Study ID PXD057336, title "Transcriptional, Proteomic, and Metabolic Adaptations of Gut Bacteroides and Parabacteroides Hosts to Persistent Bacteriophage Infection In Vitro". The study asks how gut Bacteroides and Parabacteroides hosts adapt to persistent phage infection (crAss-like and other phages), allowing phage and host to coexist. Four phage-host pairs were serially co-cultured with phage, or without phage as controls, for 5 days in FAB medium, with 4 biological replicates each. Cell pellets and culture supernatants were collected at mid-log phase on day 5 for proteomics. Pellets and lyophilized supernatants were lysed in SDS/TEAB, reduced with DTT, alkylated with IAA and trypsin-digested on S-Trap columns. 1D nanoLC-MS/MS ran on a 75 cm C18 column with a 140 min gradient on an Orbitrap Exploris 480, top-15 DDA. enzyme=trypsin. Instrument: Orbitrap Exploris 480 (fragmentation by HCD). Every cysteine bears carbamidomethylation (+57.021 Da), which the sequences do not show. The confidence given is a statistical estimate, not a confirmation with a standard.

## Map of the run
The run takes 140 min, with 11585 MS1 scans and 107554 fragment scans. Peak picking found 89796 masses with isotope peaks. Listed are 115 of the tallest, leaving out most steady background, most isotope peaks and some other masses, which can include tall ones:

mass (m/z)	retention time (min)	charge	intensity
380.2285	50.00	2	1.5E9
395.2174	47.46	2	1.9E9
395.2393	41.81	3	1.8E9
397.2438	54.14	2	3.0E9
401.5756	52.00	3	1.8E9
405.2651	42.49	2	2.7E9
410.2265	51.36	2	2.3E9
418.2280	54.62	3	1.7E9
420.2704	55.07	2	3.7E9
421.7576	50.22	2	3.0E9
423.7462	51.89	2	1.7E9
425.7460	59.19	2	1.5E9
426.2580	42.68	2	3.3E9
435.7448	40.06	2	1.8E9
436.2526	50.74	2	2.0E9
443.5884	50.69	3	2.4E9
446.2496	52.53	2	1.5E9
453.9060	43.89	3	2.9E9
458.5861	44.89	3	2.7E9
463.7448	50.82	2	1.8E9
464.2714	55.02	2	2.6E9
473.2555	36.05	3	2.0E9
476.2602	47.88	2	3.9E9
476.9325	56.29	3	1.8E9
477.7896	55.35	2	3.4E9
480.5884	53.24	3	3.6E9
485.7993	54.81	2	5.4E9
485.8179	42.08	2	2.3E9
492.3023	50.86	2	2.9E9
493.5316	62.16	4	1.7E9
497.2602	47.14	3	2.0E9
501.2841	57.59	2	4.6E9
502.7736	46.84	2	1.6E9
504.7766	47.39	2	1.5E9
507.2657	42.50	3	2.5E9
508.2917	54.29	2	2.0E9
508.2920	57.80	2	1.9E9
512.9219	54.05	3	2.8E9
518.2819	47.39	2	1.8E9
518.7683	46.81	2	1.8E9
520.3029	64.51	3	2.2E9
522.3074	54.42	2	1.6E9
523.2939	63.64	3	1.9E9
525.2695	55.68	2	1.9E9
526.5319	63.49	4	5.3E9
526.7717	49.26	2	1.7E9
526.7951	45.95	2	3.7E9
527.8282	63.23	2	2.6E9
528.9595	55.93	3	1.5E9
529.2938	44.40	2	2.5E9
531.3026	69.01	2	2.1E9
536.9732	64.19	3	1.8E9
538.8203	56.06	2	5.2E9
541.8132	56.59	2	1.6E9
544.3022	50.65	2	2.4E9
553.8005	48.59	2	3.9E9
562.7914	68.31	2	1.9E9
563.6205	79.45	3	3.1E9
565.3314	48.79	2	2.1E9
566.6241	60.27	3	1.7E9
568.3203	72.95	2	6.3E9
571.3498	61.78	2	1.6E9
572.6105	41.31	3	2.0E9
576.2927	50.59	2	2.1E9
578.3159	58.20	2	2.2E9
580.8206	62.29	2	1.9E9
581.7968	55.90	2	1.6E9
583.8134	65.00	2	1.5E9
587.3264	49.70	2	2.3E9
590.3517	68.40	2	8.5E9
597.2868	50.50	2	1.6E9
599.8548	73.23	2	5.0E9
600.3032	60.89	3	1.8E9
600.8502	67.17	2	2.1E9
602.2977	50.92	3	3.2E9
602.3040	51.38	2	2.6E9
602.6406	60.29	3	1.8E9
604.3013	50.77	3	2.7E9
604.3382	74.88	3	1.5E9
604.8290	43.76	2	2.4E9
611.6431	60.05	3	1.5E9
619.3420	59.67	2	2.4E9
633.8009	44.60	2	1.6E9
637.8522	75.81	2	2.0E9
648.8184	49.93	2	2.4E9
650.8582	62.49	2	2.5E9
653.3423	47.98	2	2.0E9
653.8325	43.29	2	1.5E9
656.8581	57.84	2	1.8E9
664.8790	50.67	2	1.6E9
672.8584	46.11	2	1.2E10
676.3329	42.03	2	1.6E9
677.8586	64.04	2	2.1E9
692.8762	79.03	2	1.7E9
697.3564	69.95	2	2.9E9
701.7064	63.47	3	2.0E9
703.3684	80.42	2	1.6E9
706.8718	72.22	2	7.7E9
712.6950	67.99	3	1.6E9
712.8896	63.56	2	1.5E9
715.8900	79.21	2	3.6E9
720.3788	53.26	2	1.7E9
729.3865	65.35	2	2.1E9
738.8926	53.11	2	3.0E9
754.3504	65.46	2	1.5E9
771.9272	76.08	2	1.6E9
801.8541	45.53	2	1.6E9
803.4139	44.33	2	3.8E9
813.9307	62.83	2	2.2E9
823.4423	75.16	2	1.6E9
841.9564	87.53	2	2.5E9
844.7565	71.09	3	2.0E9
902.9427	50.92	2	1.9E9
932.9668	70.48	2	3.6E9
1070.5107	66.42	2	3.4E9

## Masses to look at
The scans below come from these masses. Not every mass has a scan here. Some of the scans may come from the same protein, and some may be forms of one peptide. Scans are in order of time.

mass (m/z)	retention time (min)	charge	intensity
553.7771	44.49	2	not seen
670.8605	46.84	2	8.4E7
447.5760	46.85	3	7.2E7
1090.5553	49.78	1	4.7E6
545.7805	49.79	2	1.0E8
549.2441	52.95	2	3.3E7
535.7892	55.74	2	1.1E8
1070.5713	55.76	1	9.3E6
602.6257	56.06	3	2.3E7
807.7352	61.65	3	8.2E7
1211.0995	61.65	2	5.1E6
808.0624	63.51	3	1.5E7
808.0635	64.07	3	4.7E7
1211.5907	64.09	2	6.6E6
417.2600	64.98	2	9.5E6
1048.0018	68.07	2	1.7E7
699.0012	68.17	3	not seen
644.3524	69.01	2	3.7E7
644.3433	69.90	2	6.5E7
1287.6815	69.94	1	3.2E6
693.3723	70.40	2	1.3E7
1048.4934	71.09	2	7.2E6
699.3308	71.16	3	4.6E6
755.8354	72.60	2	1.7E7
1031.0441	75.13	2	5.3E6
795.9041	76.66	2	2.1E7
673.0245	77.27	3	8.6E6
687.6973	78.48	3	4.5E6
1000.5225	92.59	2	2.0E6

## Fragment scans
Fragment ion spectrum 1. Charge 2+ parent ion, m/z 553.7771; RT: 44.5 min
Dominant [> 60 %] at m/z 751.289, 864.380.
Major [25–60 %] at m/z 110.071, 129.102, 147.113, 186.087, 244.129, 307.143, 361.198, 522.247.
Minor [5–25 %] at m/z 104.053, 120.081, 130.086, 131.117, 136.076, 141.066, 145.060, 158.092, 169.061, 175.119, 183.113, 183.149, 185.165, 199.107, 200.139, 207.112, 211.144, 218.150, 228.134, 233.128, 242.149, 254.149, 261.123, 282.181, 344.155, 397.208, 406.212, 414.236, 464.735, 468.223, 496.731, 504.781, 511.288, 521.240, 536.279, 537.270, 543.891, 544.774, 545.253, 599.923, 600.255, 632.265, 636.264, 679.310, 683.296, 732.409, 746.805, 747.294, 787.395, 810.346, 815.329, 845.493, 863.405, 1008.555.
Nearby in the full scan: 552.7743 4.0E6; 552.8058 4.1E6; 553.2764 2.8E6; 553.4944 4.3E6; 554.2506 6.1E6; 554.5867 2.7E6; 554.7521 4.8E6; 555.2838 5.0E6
Putative IDs:
1. QQNSIELM[Oxidation]K: very likely
Peak identities: y1 (147.113), y4 (536.279), y1-H2O (129.102), y1-NH3 (130.086), b6-NH3 (683.296), parent-H2O++ (544.774), imm. M (104.053)
Looks chimeric with: SGVIDDDVCK (2+), giving b2 (145.060), b3 (244.129), y2 (307.143), y3 (406.212), y4 (521.240), y5 (636.264), y6 (751.289), y7 (864.380)

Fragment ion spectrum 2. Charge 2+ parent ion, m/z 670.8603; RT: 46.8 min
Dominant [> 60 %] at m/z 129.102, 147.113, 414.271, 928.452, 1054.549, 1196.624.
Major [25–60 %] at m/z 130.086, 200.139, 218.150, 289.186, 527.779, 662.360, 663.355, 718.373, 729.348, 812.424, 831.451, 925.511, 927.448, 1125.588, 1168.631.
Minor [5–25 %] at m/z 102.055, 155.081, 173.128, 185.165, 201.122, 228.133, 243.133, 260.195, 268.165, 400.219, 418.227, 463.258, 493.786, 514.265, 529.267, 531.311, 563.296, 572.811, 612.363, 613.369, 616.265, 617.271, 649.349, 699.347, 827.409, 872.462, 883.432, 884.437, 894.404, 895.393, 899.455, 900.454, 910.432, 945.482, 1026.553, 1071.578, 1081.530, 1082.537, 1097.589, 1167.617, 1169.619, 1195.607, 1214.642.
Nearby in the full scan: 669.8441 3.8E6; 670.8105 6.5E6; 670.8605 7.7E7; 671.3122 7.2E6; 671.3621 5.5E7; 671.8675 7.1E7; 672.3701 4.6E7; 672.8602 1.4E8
Putative IDs:
1. NRSEELPTPGLK: very likely
Peak identities: y1 (147.113), y2 (260.195), y4 (414.271), y6 (612.363), b5 (616.265), b6 (729.348), b8 (927.448), b10 (1081.530), y1-H2O (129.102), y1-NH3 (130.086), b8-NH3 (910.432), a8 (899.455), int PGL (268.165), imm. E (102.055)

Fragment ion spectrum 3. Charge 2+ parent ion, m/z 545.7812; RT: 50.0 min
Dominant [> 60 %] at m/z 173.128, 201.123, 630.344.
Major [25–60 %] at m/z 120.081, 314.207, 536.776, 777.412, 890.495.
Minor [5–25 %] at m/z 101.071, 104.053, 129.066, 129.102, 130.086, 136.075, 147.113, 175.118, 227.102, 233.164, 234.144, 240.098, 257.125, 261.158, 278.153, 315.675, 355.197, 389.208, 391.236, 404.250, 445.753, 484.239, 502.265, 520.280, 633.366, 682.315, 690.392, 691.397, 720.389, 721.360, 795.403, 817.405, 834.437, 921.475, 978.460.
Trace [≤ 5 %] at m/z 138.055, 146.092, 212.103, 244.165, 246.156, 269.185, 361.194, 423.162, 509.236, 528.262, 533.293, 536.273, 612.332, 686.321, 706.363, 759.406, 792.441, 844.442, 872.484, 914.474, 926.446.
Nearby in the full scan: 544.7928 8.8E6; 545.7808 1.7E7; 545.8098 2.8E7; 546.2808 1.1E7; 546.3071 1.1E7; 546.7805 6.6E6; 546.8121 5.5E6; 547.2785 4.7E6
Putative IDs:
1. QQNSIELMK: near certain
Peak identities: y1 (147.113), y2 (278.153), y3 (391.236), y4 (520.280), y5 (633.366), y6 (720.389), y7 (834.437), b2 (257.125), y1-H2O (129.102), y1-NH3 (130.086), y4-H2O (502.265), y7-NH3 (817.405), b2-NH3 (240.098), b6-H2O (682.315), b7-H2O (795.403), b8-H2O (926.446), a1 (101.071), parent-H2O++ (536.776), imm. M (104.053)

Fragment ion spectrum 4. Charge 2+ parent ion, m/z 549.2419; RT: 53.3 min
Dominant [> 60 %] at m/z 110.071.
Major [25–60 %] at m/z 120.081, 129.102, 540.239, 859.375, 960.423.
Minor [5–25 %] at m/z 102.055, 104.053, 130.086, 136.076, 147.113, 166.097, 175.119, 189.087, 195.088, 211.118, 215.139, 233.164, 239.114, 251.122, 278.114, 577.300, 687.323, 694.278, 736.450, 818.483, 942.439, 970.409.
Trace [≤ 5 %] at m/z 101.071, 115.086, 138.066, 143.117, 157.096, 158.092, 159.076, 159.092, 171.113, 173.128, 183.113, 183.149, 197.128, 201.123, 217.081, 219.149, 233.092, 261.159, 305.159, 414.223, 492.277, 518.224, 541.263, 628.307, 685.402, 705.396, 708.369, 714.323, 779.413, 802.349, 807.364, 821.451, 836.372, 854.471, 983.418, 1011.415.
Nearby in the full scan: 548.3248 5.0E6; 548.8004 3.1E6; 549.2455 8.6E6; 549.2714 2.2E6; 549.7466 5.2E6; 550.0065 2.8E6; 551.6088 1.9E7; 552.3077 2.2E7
Putative IDs:
1. HTGDFSMFR: near certain
Peak identities: y1 (175.119), y5 (687.323), y6 (802.349), y7 (859.375), y8 (960.423), b2 (239.114), y1-NH3 (158.092), y2-NH3 (305.159), a2 (211.118), parent-H2O++ (540.239), int TG (159.076), imm. M (104.053), imm. H (110.071), imm. F (120.081)

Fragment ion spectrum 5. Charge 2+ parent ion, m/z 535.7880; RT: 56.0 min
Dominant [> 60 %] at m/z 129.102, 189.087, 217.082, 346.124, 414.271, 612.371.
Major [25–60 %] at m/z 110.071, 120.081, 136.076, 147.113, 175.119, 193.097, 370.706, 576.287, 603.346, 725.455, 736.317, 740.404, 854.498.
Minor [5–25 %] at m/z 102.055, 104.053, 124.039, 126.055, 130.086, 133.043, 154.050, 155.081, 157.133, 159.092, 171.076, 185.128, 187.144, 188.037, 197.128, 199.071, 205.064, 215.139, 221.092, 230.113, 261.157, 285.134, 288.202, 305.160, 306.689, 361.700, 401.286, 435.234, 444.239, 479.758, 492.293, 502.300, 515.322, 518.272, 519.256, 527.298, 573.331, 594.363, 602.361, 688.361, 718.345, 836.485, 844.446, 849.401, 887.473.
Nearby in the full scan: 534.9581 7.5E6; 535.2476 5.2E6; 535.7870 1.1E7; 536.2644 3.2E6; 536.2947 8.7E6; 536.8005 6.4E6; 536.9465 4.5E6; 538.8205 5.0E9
Relative to scan 2, the neutral mass is about 270.14 Da lighter. Recurring here: that scan's y1, y4 and y6. Moved by the same mass: scan 2's b5 to 346.124 (b3 here).
Putative IDs:
1. SEELPTPGLK: near certain
Peak identities: y1 (147.113), y4 (414.271), y5 (515.322), y6 (612.371), y6++ (306.689), y7 (725.455), y8 (854.498), b2 (217.082), b3 (346.124), y1-H2O (129.102), y1-NH3 (130.086), y6-H2O (594.363), y8-H2O (836.485), b2-H2O (199.071), a2 (189.087), imm. E (102.055)

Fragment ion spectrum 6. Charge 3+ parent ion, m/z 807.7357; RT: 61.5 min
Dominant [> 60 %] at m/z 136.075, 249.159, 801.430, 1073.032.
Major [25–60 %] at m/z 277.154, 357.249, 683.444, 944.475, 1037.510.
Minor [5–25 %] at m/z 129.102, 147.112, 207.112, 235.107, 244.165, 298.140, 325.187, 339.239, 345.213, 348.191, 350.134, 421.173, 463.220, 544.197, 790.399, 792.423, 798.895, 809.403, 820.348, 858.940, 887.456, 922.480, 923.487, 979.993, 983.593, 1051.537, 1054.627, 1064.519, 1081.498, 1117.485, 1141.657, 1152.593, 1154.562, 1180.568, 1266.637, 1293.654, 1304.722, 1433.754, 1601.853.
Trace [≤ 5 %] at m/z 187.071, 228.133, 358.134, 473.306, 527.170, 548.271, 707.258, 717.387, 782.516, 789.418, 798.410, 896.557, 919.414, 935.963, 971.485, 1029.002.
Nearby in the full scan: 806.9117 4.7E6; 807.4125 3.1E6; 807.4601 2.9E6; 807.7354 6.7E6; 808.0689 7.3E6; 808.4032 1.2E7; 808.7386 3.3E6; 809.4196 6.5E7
Putative IDs:
1. IYADANGDPAEYSASNVPLKTPK: near certain
Peak identities: y1 (147.112), y2 (244.165), y3 (345.213), y4 (473.306), y6 (683.444), y7 (782.516), y8 (896.557), y9 (983.593), y10 (1054.627), y11 (1141.657), y12 (1304.722), y13 (1433.754), y13++ (717.387), y15 (1601.853), y15++ (801.430), y16++ (858.940), y17++ (887.456), y18++ (944.475), y19++ (979.993), y20++ (1037.510), y21++ (1073.032), y22++ (1154.562), b2 (277.154), b3 (348.191), b4 (463.220), b8 (820.348), b11 (1117.485), y1-H2O (129.102), y15-H2O++ (792.423), y18-NH3++ (935.963), y19-NH3++ (971.485), y20-NH3++ (1029.002), y21-NH3++ (1064.519), a2 (249.159), int AD (187.071), int YA-CO (207.112), int YA (235.107), int PAE (298.140), int PLK (339.239), int YAD (350.134), int DANG (358.134), int YADA (421.173), imm. Y (136.075)

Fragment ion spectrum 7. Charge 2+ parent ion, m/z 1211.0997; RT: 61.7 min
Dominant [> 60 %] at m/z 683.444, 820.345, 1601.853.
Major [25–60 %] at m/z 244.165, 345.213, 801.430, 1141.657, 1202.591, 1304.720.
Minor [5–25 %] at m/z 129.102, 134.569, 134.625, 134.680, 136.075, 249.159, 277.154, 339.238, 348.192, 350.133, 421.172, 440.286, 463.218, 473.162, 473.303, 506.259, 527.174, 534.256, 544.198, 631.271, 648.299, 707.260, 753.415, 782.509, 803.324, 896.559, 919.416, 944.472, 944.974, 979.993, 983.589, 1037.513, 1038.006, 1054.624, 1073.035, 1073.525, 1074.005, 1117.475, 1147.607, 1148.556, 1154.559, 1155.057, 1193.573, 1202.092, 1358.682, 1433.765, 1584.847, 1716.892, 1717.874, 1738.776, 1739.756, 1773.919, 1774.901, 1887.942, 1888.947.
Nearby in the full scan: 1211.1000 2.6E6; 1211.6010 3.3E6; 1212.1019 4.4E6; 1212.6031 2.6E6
Same neutral mass as scan 6, at another charge and at about the same time. The peaks in common include that scan's y13, y15, y15++, y18++, y19++, y20++, y21++ and y22++.
Putative IDs:
1. IYADANGDPAEYSASNVPLKTPK: near certain
Peak identities: y2 (244.165), y3 (345.213), y4 (473.303), y6 (683.444), y7 (782.509), y8 (896.559), y9 (983.589), y10 (1054.624), y11 (1141.657), y12 (1304.720), y13 (1433.765), y15 (1601.853), y15++ (801.430), y16 (1716.892), y17 (1773.919), y18 (1887.942), y18++ (944.472), y19++ (979.993), y20++ (1037.513), y21++ (1073.035), y22++ (1154.559), b2 (277.154), b3 (348.192), b4 (463.218), b5 (534.256), b6 (648.299), b8 (820.345), b11 (1117.475), y1-H2O (129.102), b6-NH3 (631.271), b8-NH3 (803.324), a2 (249.159), a5 (506.259), parent-H2O++ (1202.092), parent-NH3++ (1202.591), int PLK (339.238), int YAD (350.133), int YADA (421.172), int PLKT (440.286), imm. Y (136.075), y18++ isotope (944.974), y20++ isotope (1038.006), y22++ isotope (1155.057), y18 isotope (1888.947)

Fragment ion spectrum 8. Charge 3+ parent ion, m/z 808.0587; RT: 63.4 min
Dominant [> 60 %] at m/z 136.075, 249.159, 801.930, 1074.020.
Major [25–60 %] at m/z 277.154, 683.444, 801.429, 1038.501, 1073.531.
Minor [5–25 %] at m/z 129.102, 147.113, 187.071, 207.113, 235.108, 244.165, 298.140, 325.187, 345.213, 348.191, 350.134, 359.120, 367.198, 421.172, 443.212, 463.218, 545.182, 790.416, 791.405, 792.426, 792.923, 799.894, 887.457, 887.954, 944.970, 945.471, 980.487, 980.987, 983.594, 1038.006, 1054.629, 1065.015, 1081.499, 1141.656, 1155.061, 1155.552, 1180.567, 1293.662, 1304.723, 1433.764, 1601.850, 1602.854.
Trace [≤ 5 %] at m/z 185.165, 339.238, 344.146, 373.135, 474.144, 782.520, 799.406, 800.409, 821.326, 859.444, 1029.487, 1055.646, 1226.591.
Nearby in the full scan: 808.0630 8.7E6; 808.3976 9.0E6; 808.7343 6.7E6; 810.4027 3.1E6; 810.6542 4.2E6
Compared with scan 6, this peptide measures about 0.97 Da heavier. Shared peaks include that scan's y9, y10, y11, y12, y13, y15, y15++ and y17++. Shifted by that mass, divided by the ion's charge: that scan's b8 to 821.326, y18++ to 944.970, y19++ to 980.487, y20++ to 1038.006, y21++ to 1073.531.
Putative IDs:
1. IYADAN[Deamidated]GDPAEYSASNVPLKTPK: very likely
Peak identities: y1 (147.113), y2 (244.165), y3 (345.213), y6 (683.444), y7 (782.520), y9 (983.594), y10 (1054.629), y11 (1141.656), y12 (1304.723), y13 (1433.764), y15 (1601.850), y15++ (801.429), y17++ (887.457), y18++ (944.970), y19++ (980.487), y20++ (1038.006), y21++ (1073.531), y22++ (1155.061), b2 (277.154), b3 (348.191), b4 (463.218), b8 (821.326), y1-H2O (129.102), y15-H2O++ (792.426), y15-NH3++ (792.923), y20-NH3++ (1029.487), y21-NH3++ (1065.015), b21-NH3++ (1081.499), a2 (249.159), int AD (187.071), int YA-CO (207.113), int YA (235.108), int PAE (298.140), int PLK (339.238), int YAD (350.134), int DAN[Deamidated]G (359.120), int ADAN[Deamidated] (373.135), int YADA (421.172), imm. Y (136.075), y15++ isotope (801.930), y17++ isotope (887.954), y18++ isotope (945.471), y19++ isotope (980.987), y20++ isotope (1038.501), y15 isotope (1602.854)

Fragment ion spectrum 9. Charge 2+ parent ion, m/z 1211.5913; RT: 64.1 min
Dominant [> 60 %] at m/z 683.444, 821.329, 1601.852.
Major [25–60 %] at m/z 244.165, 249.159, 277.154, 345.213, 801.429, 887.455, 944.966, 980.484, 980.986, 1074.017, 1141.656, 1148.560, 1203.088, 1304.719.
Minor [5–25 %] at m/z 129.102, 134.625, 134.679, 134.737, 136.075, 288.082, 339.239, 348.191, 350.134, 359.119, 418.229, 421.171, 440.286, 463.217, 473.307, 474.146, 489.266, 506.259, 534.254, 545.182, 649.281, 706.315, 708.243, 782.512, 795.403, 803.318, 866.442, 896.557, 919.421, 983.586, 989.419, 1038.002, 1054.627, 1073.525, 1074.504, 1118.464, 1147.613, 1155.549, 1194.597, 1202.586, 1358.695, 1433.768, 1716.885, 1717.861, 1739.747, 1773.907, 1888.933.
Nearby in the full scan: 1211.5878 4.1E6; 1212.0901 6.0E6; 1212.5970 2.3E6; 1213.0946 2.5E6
The same neutral mass as scan 8, at another charge. The peaks in common include scan 8's y13, y15, y15++, y17++, y18++, y19++, y20++ and y21++.
Putative IDs:
1. IYADAN[Deamidated]GDPAEYSASNVPLKTPK: near certain
Peak identities: y2 (244.165), y3 (345.213), y4 (473.307), y6 (683.444), y7 (782.512), y8 (896.557), y9 (983.586), y10 (1054.627), y11 (1141.656), y12 (1304.719), y13 (1433.768), y15 (1601.852), y15++ (801.429), y16 (1716.885), y17 (1773.907), y17++ (887.455), y18 (1888.933), y18++ (944.966), y19++ (980.484), y20++ (1038.002), y21++ (1073.525), b2 (277.154), b3 (348.191), b4 (463.217), b5 (534.254), b6 (649.281), b8 (821.329), b10 (989.419), b11 (1118.464), b17 (1739.747), y1-H2O (129.102), b8-H2O (803.318), a2 (249.159), a5 (506.259), parent-H2O++ (1202.586), parent-NH3++ (1203.088), int N[Deamidated]GD (288.082), int PLK (339.239), int YAD (350.134), int DAN[Deamidated]G (359.119), int YADA (421.171), int PLKT (440.286), imm. Y (136.075), y19++ isotope (980.986)

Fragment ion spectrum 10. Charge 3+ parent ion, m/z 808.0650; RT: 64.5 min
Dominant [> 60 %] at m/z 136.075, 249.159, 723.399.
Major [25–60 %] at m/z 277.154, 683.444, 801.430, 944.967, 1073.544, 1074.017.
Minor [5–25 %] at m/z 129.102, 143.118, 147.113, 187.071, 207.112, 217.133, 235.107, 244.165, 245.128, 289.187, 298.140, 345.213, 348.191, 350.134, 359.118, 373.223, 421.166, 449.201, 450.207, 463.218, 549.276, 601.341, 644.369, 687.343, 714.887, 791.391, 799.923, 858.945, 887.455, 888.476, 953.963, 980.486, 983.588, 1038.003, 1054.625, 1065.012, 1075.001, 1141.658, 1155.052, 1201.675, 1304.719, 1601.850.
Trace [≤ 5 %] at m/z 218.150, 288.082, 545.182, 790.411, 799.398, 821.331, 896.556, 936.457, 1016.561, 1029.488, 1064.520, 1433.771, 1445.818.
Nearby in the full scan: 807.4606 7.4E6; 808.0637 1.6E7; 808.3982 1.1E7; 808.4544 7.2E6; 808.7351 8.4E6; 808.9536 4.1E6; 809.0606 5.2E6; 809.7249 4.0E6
The same neutral mass as scan 9, at another charge and at about the same time. The peaks in common include scan 9's y12, y13, y15, y15++, y17++, y18++, y19++ and y20++.
Putative IDs:
1. IYADAN[Deamidated]GDPAEYSASNVPLKTPK: near certain
Peak identities: y1 (147.113), y2 (244.165), y3 (345.213), y6 (683.444), y8 (896.556), y9 (983.588), y10 (1054.625), y11 (1141.658), y12 (1304.719), y13 (1433.771), y15 (1601.850), y15++ (801.430), y16++ (858.945), y17++ (887.455), y18++ (944.967), y19++ (980.486), y20++ (1038.003), y22++ (1155.052), b2 (277.154), b3 (348.191), b4 (463.218), b8 (821.331), y1-H2O (129.102), y18-NH3++ (936.457), y20-NH3++ (1029.488), y21-H2O++ (1064.520), y21-NH3++ (1065.012), a2 (249.159), int AD (187.071), int YA-CO (207.112), int YA (235.107), int N[Deamidated]GD (288.082), int PAE (298.140), int YAD (350.134), int DAN[Deamidated]G (359.118), imm. Y (136.075)

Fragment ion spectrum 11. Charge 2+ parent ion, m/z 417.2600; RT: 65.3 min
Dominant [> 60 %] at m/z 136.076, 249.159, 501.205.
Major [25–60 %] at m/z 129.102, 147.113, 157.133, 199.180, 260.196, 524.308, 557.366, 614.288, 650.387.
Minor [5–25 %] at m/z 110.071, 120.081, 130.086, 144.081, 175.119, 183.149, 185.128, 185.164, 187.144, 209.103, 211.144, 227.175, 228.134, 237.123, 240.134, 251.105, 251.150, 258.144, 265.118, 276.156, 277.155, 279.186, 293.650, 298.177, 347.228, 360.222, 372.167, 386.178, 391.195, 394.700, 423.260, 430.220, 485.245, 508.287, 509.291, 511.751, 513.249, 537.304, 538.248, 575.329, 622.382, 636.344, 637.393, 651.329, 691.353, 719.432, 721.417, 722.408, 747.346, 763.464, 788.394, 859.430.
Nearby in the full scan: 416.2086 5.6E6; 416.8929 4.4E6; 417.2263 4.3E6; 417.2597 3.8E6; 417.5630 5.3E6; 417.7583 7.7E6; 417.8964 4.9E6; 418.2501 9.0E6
Putative IDs:
1. YLPISIK: long shot
Peak identities: y1 (147.113), y2 (260.196), y3 (347.228), y5 (557.366), y5++ (279.186), b2 (277.155), y1-H2O (129.102), y1-NH3 (130.086), a2 (249.159), int PIS (298.177), imm. Y (136.076)

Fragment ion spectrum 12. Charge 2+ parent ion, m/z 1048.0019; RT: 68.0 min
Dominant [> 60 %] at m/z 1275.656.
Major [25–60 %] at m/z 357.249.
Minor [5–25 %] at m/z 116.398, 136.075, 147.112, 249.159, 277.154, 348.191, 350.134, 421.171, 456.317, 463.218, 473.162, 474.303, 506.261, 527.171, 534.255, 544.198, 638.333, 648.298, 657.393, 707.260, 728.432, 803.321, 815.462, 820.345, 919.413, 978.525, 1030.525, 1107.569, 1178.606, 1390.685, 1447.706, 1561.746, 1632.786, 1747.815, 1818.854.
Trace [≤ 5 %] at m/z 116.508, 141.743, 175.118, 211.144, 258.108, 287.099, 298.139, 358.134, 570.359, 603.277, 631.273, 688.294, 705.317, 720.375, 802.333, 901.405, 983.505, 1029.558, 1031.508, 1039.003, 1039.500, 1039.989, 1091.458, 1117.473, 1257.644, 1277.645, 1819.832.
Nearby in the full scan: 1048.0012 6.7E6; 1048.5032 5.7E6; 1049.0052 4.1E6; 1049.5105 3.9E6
Compared with scan 7, this peptide measures about 326.20 Da lighter. Recurring here: that scan's b2, b3, b4, b5, b6, b8 and b11. Shifted by that mass: that scan's y4 to 147.112 (y1 here), y6 to 357.249 (y3 here), y7 to 456.317 (y4 here), y8 to 570.359 (y5 here), y9 to 657.393 (y6 here).
Putative IDs:
1. IYADANGDPAEYSASNVPLK: near certain
Peak identities: y1 (147.112), y3 (357.249), y4 (456.317), y5 (570.359), y6 (657.393), y7 (728.432), y8 (815.462), y9 (978.525), y10 (1107.569), y11 (1178.606), y12 (1275.656), y12++ (638.333), y13 (1390.685), y14 (1447.706), y15 (1561.746), y16 (1632.786), y17 (1747.815), y18 (1818.854), b2 (277.154), b3 (348.191), b4 (463.218), b5 (534.255), b6 (648.298), b7 (705.317), b8 (820.345), b11 (1117.473), y12-H2O (1257.644), b6-NH3 (631.273), b7-NH3 (688.294), b8-H2O (802.333), b8-NH3 (803.321), a2 (249.159), a5 (506.261), parent-H2O++ (1039.003), int PL (211.144), int ADA (258.108), int NGD (287.099), int PAE (298.139), int YAD (350.134), int DANG (358.134), int YADA (421.171), imm. Y (136.075), parent-H2O++ isotope (1039.500)

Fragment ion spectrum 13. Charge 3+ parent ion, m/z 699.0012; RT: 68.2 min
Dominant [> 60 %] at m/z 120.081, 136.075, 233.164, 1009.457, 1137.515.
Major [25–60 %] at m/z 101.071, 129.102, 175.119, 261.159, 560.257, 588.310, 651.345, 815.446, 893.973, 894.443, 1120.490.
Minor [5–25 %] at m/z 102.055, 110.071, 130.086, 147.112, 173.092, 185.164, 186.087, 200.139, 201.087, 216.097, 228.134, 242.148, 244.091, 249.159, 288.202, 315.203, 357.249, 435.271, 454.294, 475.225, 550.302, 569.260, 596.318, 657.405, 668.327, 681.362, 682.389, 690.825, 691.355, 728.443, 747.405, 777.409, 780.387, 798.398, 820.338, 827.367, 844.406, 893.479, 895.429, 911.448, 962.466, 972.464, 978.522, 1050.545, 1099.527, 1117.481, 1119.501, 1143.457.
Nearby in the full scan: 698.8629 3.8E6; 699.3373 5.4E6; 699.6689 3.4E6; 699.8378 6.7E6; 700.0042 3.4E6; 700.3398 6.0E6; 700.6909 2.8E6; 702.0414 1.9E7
The same neutral mass as scan 12, in a different charge state and at about the same time. Recurring here: scan 12's b8, b11, y1, y3, y6, y7, y8 and y9.
Putative IDs:
1. IYADANGDPAEYSASNVPLK: very likely
Peak identities: y1 (147.112), y3 (357.249), y6 (657.405), y7 (728.443), y8 (815.446), y9 (978.522), b8 (820.338), b11 (1117.481), y1-H2O (129.102), y1-NH3 (130.086), a2 (249.159), imm. E (102.055), imm. Y (136.075)
Looks chimeric with: FIQDNETDFIR (2+), giving y1 (175.119), b2 (261.159), y2 (288.202), y3 (435.271), y5 (651.345), y6 (780.387), y8 (1009.457), y9 (1137.515)

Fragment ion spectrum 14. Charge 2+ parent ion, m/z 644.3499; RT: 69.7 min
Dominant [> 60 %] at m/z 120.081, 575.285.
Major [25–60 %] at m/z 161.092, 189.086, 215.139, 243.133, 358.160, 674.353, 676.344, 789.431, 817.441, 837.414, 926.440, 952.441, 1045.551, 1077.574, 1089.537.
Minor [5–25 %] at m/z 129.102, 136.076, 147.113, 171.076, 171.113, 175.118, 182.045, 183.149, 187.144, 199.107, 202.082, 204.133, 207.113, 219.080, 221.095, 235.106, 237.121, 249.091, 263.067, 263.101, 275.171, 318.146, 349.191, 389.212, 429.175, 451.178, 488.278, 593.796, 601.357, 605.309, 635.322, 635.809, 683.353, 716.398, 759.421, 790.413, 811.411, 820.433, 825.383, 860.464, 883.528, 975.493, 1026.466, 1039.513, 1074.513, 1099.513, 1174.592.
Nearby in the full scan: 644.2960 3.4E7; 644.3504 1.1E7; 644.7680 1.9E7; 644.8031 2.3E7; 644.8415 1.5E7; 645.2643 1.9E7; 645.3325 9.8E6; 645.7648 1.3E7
Putative IDs:
1. IEDITDIVNQK: very likely
Peak identities: y1 (147.113), y2 (275.171), y3 (389.212), y4 (488.278), y6 (716.398), y7 (817.441), y9 (1045.551), y10 (1174.592), b2 (243.133), b3 (358.160), y1-H2O (129.102), a2 (215.139)
Looks chimeric with: TPNDAIAGLMER (2+), giving y1 (175.118), b2 (199.107), y5 (605.309), y6 (676.344), y7 (789.431), y8 (860.464), y9 (975.493), y10 (1089.537)

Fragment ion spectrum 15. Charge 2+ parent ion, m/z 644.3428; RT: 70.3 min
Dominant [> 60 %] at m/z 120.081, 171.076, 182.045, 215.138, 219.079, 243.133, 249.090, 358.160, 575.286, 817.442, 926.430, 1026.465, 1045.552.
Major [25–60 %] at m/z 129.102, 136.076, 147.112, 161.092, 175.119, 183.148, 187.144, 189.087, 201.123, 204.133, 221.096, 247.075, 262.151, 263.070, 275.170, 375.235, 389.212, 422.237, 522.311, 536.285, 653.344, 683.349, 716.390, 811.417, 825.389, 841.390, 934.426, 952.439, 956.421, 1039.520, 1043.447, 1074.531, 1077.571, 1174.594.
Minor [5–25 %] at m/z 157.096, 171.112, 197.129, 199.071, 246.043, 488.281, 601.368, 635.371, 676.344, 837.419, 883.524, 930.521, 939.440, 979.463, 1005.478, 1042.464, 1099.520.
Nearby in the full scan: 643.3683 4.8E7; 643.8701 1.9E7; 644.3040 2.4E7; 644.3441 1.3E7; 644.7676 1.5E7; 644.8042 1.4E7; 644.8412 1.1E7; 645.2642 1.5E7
The same precursor as scan 14. The peaks in common include scan 14's y1, y2, y3, y4, y6, y7, y9 and y10.
Putative IDs:
1. IEDITDIVNQK: near certain
Peak identities: y1 (147.112), y2 (275.170), y3 (389.212), y4 (488.281), y5 (601.368), y6 (716.390), y7 (817.442), y8 (930.521), y9 (1045.552), y10 (1174.594), b2 (243.133), b3 (358.160), y1-H2O (129.102), a2 (215.138)
Looks chimeric with: M[Oxidation]TIDQFNFAGK (2+), giving y2 (204.133), b2 (249.090), y4 (422.237), y5 (536.285), y6 (683.349), y8 (926.430), y9 (1039.520)

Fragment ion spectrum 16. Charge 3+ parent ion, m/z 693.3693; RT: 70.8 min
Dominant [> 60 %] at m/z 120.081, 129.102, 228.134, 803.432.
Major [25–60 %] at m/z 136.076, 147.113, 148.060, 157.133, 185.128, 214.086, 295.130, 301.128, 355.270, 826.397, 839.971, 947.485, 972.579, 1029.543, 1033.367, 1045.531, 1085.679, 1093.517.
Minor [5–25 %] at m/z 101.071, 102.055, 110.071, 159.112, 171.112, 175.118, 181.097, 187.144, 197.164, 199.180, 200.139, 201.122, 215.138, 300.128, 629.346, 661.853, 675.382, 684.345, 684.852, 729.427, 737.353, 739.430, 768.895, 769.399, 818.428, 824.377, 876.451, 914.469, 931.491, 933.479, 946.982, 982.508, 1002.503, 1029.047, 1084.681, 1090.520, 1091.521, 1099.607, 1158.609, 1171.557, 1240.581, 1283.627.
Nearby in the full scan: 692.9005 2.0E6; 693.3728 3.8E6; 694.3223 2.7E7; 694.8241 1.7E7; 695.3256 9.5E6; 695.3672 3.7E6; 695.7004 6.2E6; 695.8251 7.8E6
Putative IDs:
1. IAAGEVTEVNAM[Oxidation]TRPFLNK via the M+1 peak: toss-up
Peak identities: y1 (147.113), y13++ (768.895), y14++ (818.428), y17++ (946.982), y18++ (982.508), b2 (185.128), y1-H2O (129.102), a2 (157.133), imm. E (102.055), imm. F (120.081), y13++ isotope (769.399), y17++ isotope (947.485)

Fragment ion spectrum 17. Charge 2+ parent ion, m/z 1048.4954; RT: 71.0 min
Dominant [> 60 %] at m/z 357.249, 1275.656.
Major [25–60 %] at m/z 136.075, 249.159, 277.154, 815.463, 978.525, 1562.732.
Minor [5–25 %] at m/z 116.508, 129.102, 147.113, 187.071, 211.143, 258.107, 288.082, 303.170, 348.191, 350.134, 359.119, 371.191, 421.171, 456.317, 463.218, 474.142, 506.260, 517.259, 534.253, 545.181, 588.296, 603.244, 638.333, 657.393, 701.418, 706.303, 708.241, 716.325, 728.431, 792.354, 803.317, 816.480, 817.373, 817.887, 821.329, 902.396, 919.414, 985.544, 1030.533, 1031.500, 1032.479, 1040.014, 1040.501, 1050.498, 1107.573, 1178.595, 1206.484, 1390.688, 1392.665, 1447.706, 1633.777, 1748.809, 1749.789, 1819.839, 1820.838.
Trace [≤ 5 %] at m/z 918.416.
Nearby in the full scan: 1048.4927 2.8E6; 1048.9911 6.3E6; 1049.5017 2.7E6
Relative to scan 12, this peptide measures about 0.99 Da heavier. Recurring here: scan 12's y8, y9, y10, y11, y12, y12++, y13 and y14. Shifted by that mass: scan 12's b7 to 706.303, b8 to 821.329, y15 to 1562.732, y16 to 1633.777, y17 to 1748.809.
Putative IDs:
1. IYADAN[Deamidated]GDPAEYSASNVPLK: near certain
Peak identities: y1 (147.113), y3 (357.249), y4 (456.317), y6 (657.393), y7 (728.431), y8 (815.463), y9 (978.525), y10 (1107.573), y11 (1178.595), y12 (1275.656), y12++ (638.333), y13 (1390.688), y14 (1447.706), y15 (1562.732), y16 (1633.777), y17 (1748.809), y18 (1819.839), b2 (277.154), b3 (348.191), b4 (463.218), b5 (534.253), b7 (706.303), b8 (821.329), y1-H2O (129.102), b8-H2O (803.317), a2 (249.159), a5 (506.260), int AD (187.071), int PL (211.143), int ADA (258.107), int N[Deamidated]GD (288.082), int YAD (350.134), int DAN[Deamidated]G (359.119), int YADA (421.171), imm. Y (136.075), y18 isotope (1820.838)

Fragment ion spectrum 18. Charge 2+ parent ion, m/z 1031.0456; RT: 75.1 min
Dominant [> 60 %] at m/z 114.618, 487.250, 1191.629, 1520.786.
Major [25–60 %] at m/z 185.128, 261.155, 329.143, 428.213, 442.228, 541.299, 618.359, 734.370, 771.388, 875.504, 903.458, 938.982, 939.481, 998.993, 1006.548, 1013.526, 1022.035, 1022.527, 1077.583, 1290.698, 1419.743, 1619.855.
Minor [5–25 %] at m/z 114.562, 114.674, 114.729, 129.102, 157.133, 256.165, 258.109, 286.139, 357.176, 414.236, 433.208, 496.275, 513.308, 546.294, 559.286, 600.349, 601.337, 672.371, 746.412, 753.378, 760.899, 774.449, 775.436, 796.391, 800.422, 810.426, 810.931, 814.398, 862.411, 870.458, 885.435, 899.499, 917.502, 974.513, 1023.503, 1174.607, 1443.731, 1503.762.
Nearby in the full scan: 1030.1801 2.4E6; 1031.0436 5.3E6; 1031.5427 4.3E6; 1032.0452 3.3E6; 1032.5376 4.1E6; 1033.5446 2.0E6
Putative IDs:
1. IAAGEVTEVNAMTRPFLNK: near certain
Peak identities: y2 (261.155), y5 (618.359), y7 (875.504), y8 (1006.548), y9 (1077.583), y10 (1191.629), y11 (1290.698), y12 (1419.743), y13 (1520.786), y13++ (760.899), y14 (1619.855), y14++ (810.426), y16++ (903.458), y17++ (938.982), b2 (185.128), b3 (256.165), b5 (442.228), b6 (541.299), b8 (771.388), b9 (870.458), b14 (1443.731), y1-H2O (129.102), y5-NH3 (601.337), y10-NH3 (1174.607), y13-NH3 (1503.762), b8-H2O (753.378), a2 (157.133), a5 (414.236), parent-H2O++ (1022.035), parent-NH3++ (1022.527), int AGE (258.109), int GEV (286.139), int AAGE (329.143), int AGEV (357.176), y14++ isotope (810.931), y17++ isotope (939.481)

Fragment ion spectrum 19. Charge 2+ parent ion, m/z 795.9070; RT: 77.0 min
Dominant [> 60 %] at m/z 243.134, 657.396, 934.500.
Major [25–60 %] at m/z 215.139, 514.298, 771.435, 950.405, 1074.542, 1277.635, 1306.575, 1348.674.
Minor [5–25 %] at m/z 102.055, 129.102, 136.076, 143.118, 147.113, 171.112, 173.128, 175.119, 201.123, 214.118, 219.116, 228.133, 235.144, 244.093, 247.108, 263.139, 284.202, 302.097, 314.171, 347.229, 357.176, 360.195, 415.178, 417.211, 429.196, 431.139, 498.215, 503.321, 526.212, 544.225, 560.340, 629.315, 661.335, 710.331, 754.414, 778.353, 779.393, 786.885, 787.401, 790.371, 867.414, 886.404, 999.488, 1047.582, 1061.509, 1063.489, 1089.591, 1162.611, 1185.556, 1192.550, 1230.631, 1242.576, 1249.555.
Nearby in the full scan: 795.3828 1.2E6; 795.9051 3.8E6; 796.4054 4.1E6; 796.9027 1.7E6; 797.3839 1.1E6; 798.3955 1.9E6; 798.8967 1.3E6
Putative IDs:
1. LEADDLYNPGGVSLK: near certain
Peak identities: y1 (147.113), y3 (347.229), y5 (503.321), y6 (560.340), y7 (657.396), y8 (771.435), y9 (934.500), y10 (1047.582), y11 (1162.611), y12 (1277.635), y13 (1348.674), b2 (243.134), b3 (314.171), b4 (429.196), b5 (544.225), y1-H2O (129.102), y8-NH3 (754.414), b5-H2O (526.212), a2 (215.139), int SL-CO (173.128), int SL (201.123), int GGV (214.118), int ADD (302.097), int EADD (431.139), imm. E (102.055), imm. Y (136.076)
Looks chimeric with: GLIGGELCEM[Oxidation]PLER (2+), giving b2 (171.112), y1 (175.119), y4 (514.298), y5 (661.335), y6 (790.371), y7 (950.405), y8 (1063.489), y10 (1249.555), y11 (1306.575)

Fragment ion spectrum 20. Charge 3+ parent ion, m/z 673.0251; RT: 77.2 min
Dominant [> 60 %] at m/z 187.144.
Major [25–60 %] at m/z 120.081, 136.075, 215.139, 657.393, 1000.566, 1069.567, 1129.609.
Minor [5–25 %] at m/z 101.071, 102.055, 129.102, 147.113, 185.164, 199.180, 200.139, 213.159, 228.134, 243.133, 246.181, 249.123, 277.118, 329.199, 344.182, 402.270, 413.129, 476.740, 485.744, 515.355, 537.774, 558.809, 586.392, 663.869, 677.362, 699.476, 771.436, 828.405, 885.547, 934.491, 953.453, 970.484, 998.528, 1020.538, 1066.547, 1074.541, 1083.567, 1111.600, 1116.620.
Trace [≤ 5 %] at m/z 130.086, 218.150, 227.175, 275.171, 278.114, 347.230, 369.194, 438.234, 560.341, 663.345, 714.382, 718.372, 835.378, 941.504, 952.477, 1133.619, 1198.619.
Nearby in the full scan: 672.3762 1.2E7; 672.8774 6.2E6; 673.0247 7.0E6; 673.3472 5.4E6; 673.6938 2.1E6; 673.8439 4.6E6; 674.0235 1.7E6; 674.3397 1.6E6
Compared with scan 19, the neutral mass is about 426.25 Da heavier. Shared peaks include scan 19's y1, y3, y6, y7, y8 and y9. Moved by the same mass: scan 19's b5 to 970.484 (b9 here).
Putative IDs:
1. QGLKLEADDLYNPGGVSLK: very likely
Peak identities: y1 (147.113), y3 (347.230), y6 (560.341), y7 (657.393), y7++ (329.199), y8 (771.436), y9 (934.491), b9 (970.484), b9++ (485.744), b10 (1083.567), y1-H2O (129.102), y1-NH3 (130.086), y4-NH3++ (215.139), b9-H2O (952.477), b9-NH3 (953.453), b9-H2O++ (476.740), b10-NH3 (1066.547), a1 (101.071), imm. E (102.055), imm. Y (136.075)
Looks chimeric with: FEAGLNYLYGAK (2+), giving y2 (218.150), y3 (275.171), b2 (277.118), y4 (438.234), y6 (714.382), y8 (941.504), y9 (998.528), y10 (1069.567)

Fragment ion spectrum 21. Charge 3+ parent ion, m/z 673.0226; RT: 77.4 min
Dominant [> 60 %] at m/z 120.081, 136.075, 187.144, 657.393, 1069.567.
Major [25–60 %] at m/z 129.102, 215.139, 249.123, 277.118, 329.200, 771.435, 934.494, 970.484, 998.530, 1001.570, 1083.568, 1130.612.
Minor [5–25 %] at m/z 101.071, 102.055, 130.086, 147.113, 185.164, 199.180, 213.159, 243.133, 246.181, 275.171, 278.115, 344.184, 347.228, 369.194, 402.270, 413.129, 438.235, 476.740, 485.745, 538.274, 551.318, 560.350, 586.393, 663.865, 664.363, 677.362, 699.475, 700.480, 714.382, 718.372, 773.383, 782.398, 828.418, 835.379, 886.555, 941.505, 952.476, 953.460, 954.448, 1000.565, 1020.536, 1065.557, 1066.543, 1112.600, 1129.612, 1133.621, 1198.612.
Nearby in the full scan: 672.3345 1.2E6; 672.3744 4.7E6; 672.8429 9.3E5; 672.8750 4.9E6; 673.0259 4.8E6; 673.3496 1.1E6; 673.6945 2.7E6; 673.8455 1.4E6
Same precursor as scan 20 and at about the same time. Shared peaks include that scan's b9++, b10, y1, y3, y7, y7++, y8 and y9.
Putative IDs:
1. QGLKLEADDLYNPGGVSLK: very likely
Peak identities: y1 (147.113), y3 (347.228), y7 (657.393), y7++ (329.200), y8 (771.435), y9 (934.494), b9 (970.484), b9++ (485.745), b10 (1083.568), y1-H2O (129.102), y1-NH3 (130.086), y4-NH3++ (215.139), b9-H2O (952.476), b9-NH3 (953.460), b9-H2O++ (476.740), b10-H2O (1065.557), b10-NH3 (1066.543), a1 (101.071), imm. E (102.055), imm. Y (136.075)
Looks chimeric with: FEAGLNYLYGAK (2+), giving y3 (275.171), b2 (277.118), y4 (438.235), y5 (551.318), y6 (714.382), y8 (941.505), y9 (998.530), y10 (1069.567), y11 (1198.612)

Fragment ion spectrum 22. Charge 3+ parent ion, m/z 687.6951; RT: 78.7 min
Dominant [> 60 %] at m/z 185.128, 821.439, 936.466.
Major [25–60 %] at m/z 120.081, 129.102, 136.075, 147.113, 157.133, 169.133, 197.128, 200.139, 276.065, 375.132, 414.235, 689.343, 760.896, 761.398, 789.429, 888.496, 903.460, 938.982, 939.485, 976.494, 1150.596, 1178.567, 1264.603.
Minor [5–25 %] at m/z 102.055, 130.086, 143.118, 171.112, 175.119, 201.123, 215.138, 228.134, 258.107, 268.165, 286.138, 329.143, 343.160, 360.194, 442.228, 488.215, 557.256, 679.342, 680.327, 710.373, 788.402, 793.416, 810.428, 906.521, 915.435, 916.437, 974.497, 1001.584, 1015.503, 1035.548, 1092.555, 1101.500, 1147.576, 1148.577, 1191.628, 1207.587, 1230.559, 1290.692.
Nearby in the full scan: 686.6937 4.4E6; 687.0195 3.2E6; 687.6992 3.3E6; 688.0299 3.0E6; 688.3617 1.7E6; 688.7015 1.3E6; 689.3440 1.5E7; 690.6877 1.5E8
The same neutral mass as scan 18, in a different charge state, but 4 min later. Recurring here: that scan's b2, b5, y10, y11, y13++, y14++, y16++ and y17++.
Putative IDs:
1. IAAGEVTEVNAMTRPFLNK: near certain
Peak identities: y1 (147.113), y10 (1191.628), y11 (1290.692), y12++ (710.373), y13++ (760.896), y14++ (810.428), y16++ (903.460), y17++ (938.982), y18++ (974.497), b2 (185.128), b5 (442.228), y1-H2O (129.102), y1-NH3 (130.086), a2 (157.133), a5 (414.235), int AGE (258.107), int GEV (286.138), int AAGE (329.143), int EVN (343.160), imm. E (102.055), imm. F (120.081), y13++ isotope (761.398), y17++ isotope (939.485)

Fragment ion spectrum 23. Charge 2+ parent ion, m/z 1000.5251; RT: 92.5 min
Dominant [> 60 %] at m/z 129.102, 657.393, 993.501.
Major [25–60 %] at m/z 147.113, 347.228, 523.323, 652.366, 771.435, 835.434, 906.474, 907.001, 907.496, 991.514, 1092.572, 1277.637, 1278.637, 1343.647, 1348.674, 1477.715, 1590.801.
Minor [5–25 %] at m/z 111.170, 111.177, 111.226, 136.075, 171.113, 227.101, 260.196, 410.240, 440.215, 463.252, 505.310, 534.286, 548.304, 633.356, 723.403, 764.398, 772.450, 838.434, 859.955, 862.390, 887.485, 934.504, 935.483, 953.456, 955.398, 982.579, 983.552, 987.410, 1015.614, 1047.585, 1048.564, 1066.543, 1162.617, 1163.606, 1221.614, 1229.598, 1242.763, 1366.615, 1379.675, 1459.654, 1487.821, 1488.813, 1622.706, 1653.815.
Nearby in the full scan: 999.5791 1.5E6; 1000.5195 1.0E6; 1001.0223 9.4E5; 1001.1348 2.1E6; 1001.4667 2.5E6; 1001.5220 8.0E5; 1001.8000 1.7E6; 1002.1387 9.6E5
Against scan 21, this peptide measures about 17.01 Da lighter. Recurring here: scan 21's y1, y3, y7, y8 and y9. Moved by the same mass: that scan's b9 to 953.456, b10 to 1066.543.
Putative IDs:
1. [Gln->pyro-Glu]-QGLKLEADDLYNPGGVSLK: near certain
Peak identities: y1 (147.113), y2 (260.196), y3 (347.228), y7 (657.393), y8 (771.435), y9 (934.504), y10 (1047.585), y11 (1162.617), y12 (1277.637), y13 (1348.674), y14 (1477.715), y15 (1590.801), y16++ (859.955), b4 (410.240), b5 (523.323), b6 (652.366), b7 (723.403), b8 (838.434), b9 (953.456), b10 (1066.543), b11 (1229.598), b12 (1343.647), b16 (1653.815), y1-H2O (129.102), y17-H2O++ (907.496), b5-H2O (505.310), parent-H2O++ (991.514), imm. Y (136.075)
Looks chimeric with: IGVGAENCADKESGAYTGEVSAAMVASTGAK (3+), giving b2 (171.113), y5 (463.252), y6 (534.286), y7 (633.356), y8 (764.398), y9 (835.434), y10 (906.474), y11 (993.501), y12 (1092.572), y13 (1221.614), y14 (1278.637), y15 (1379.675), b15 (1459.654), b16 (1622.706)

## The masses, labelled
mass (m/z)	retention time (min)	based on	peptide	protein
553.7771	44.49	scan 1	QQNSIELM[Oxidation]K	Dipeptidyl-peptidase (A0A4V1YV67)
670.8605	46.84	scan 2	NRSEELPTPGLK	Dipeptidyl-peptidase (A0A4V1YV67)
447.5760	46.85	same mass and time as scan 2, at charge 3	NRSEELPTPGLK	Dipeptidyl-peptidase (A0A4V1YV67)
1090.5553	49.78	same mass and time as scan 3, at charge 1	QQNSIELMK	Dipeptidyl-peptidase (A0A4V1YV67)
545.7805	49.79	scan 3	QQNSIELMK	Dipeptidyl-peptidase (A0A4V1YV67)
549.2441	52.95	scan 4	HTGDFSMFR	Dipeptidyl-peptidase (A0A4V1YV67)
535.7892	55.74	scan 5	SEELPTPGLK	Dipeptidyl-peptidase (A0A4V1YV67)
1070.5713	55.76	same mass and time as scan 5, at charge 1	SEELPTPGLK	Dipeptidyl-peptidase (A0A4V1YV67)
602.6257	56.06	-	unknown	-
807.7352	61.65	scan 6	IYADANGDPAEYSASNVPLKTPK	Dipeptidyl-peptidase (A0A4V1YV67)
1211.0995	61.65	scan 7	IYADANGDPAEYSASNVPLKTPK	Dipeptidyl-peptidase (A0A4V1YV67)
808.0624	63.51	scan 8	IYADAN[Deamidated]GDPAEYSASNVPLKTPK	Dipeptidyl-peptidase (A0A4V1YV67)
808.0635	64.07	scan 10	IYADAN[Deamidated]GDPAEYSASNVPLKTPK	Dipeptidyl-peptidase (A0A4V1YV67)
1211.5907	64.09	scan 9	IYADAN[Deamidated]GDPAEYSASNVPLKTPK	Dipeptidyl-peptidase (A0A4V1YV67)
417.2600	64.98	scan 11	YLPISIK (only a guess)	Dipeptidyl-peptidase (A0A4V1YV67), if the peptide is right
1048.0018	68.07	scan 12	IYADANGDPAEYSASNVPLK	Dipeptidyl-peptidase (A0A4V1YV67)
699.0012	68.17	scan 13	IYADANGDPAEYSASNVPLK	Dipeptidyl-peptidase (A0A4V1YV67)
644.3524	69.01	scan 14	IEDITDIVNQK	Dipeptidyl-peptidase (A0A4V1YV67)
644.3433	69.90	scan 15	IEDITDIVNQK	Dipeptidyl-peptidase (A0A4V1YV67)
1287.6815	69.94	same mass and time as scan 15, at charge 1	IEDITDIVNQK	Dipeptidyl-peptidase (A0A4V1YV67)
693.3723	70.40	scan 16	IAAGEVTEVNAM[Oxidation]TRPFLNK via the M+1 peak (uncertain)	Dipeptidyl-peptidase (A0A4V1YV67), if the peptide is right
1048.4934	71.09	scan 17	IYADAN[Deamidated]GDPAEYSASNVPLK	Dipeptidyl-peptidase (A0A4V1YV67)
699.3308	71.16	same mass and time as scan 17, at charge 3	IYADAN[Deamidated]GDPAEYSASNVPLK	Dipeptidyl-peptidase (A0A4V1YV67)
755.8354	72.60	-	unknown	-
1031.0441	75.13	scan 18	IAAGEVTEVNAMTRPFLNK	Dipeptidyl-peptidase (A0A4V1YV67)
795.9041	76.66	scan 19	LEADDLYNPGGVSLK	Dipeptidyl-peptidase (A0A4V1YV67)
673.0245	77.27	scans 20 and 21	QGLKLEADDLYNPGGVSLK	Dipeptidyl-peptidase (A0A4V1YV67)
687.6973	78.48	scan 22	IAAGEVTEVNAMTRPFLNK	Dipeptidyl-peptidase (A0A4V1YV67)
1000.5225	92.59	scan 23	[Gln->pyro-Glu]-QGLKLEADDLYNPGGVSLK	Dipeptidyl-peptidase (A0A4V1YV67)

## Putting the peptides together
- Scans 1, 2, 3, 4, 5, 6, 7, 8, 9, 10, 12, 13, 14, 15, 17, 18, 19, 20, 21, 22 and 23: 10 peptides of Dipeptidyl-peptidase (EAJ06_15495, A0A4V1YV67, Bacteroides intestinalis). These scans cover residues 9-17, 19-37, 88-99, 106-135 and 201-232 of its 695 residues. Scans 11 and 16 may belong here too.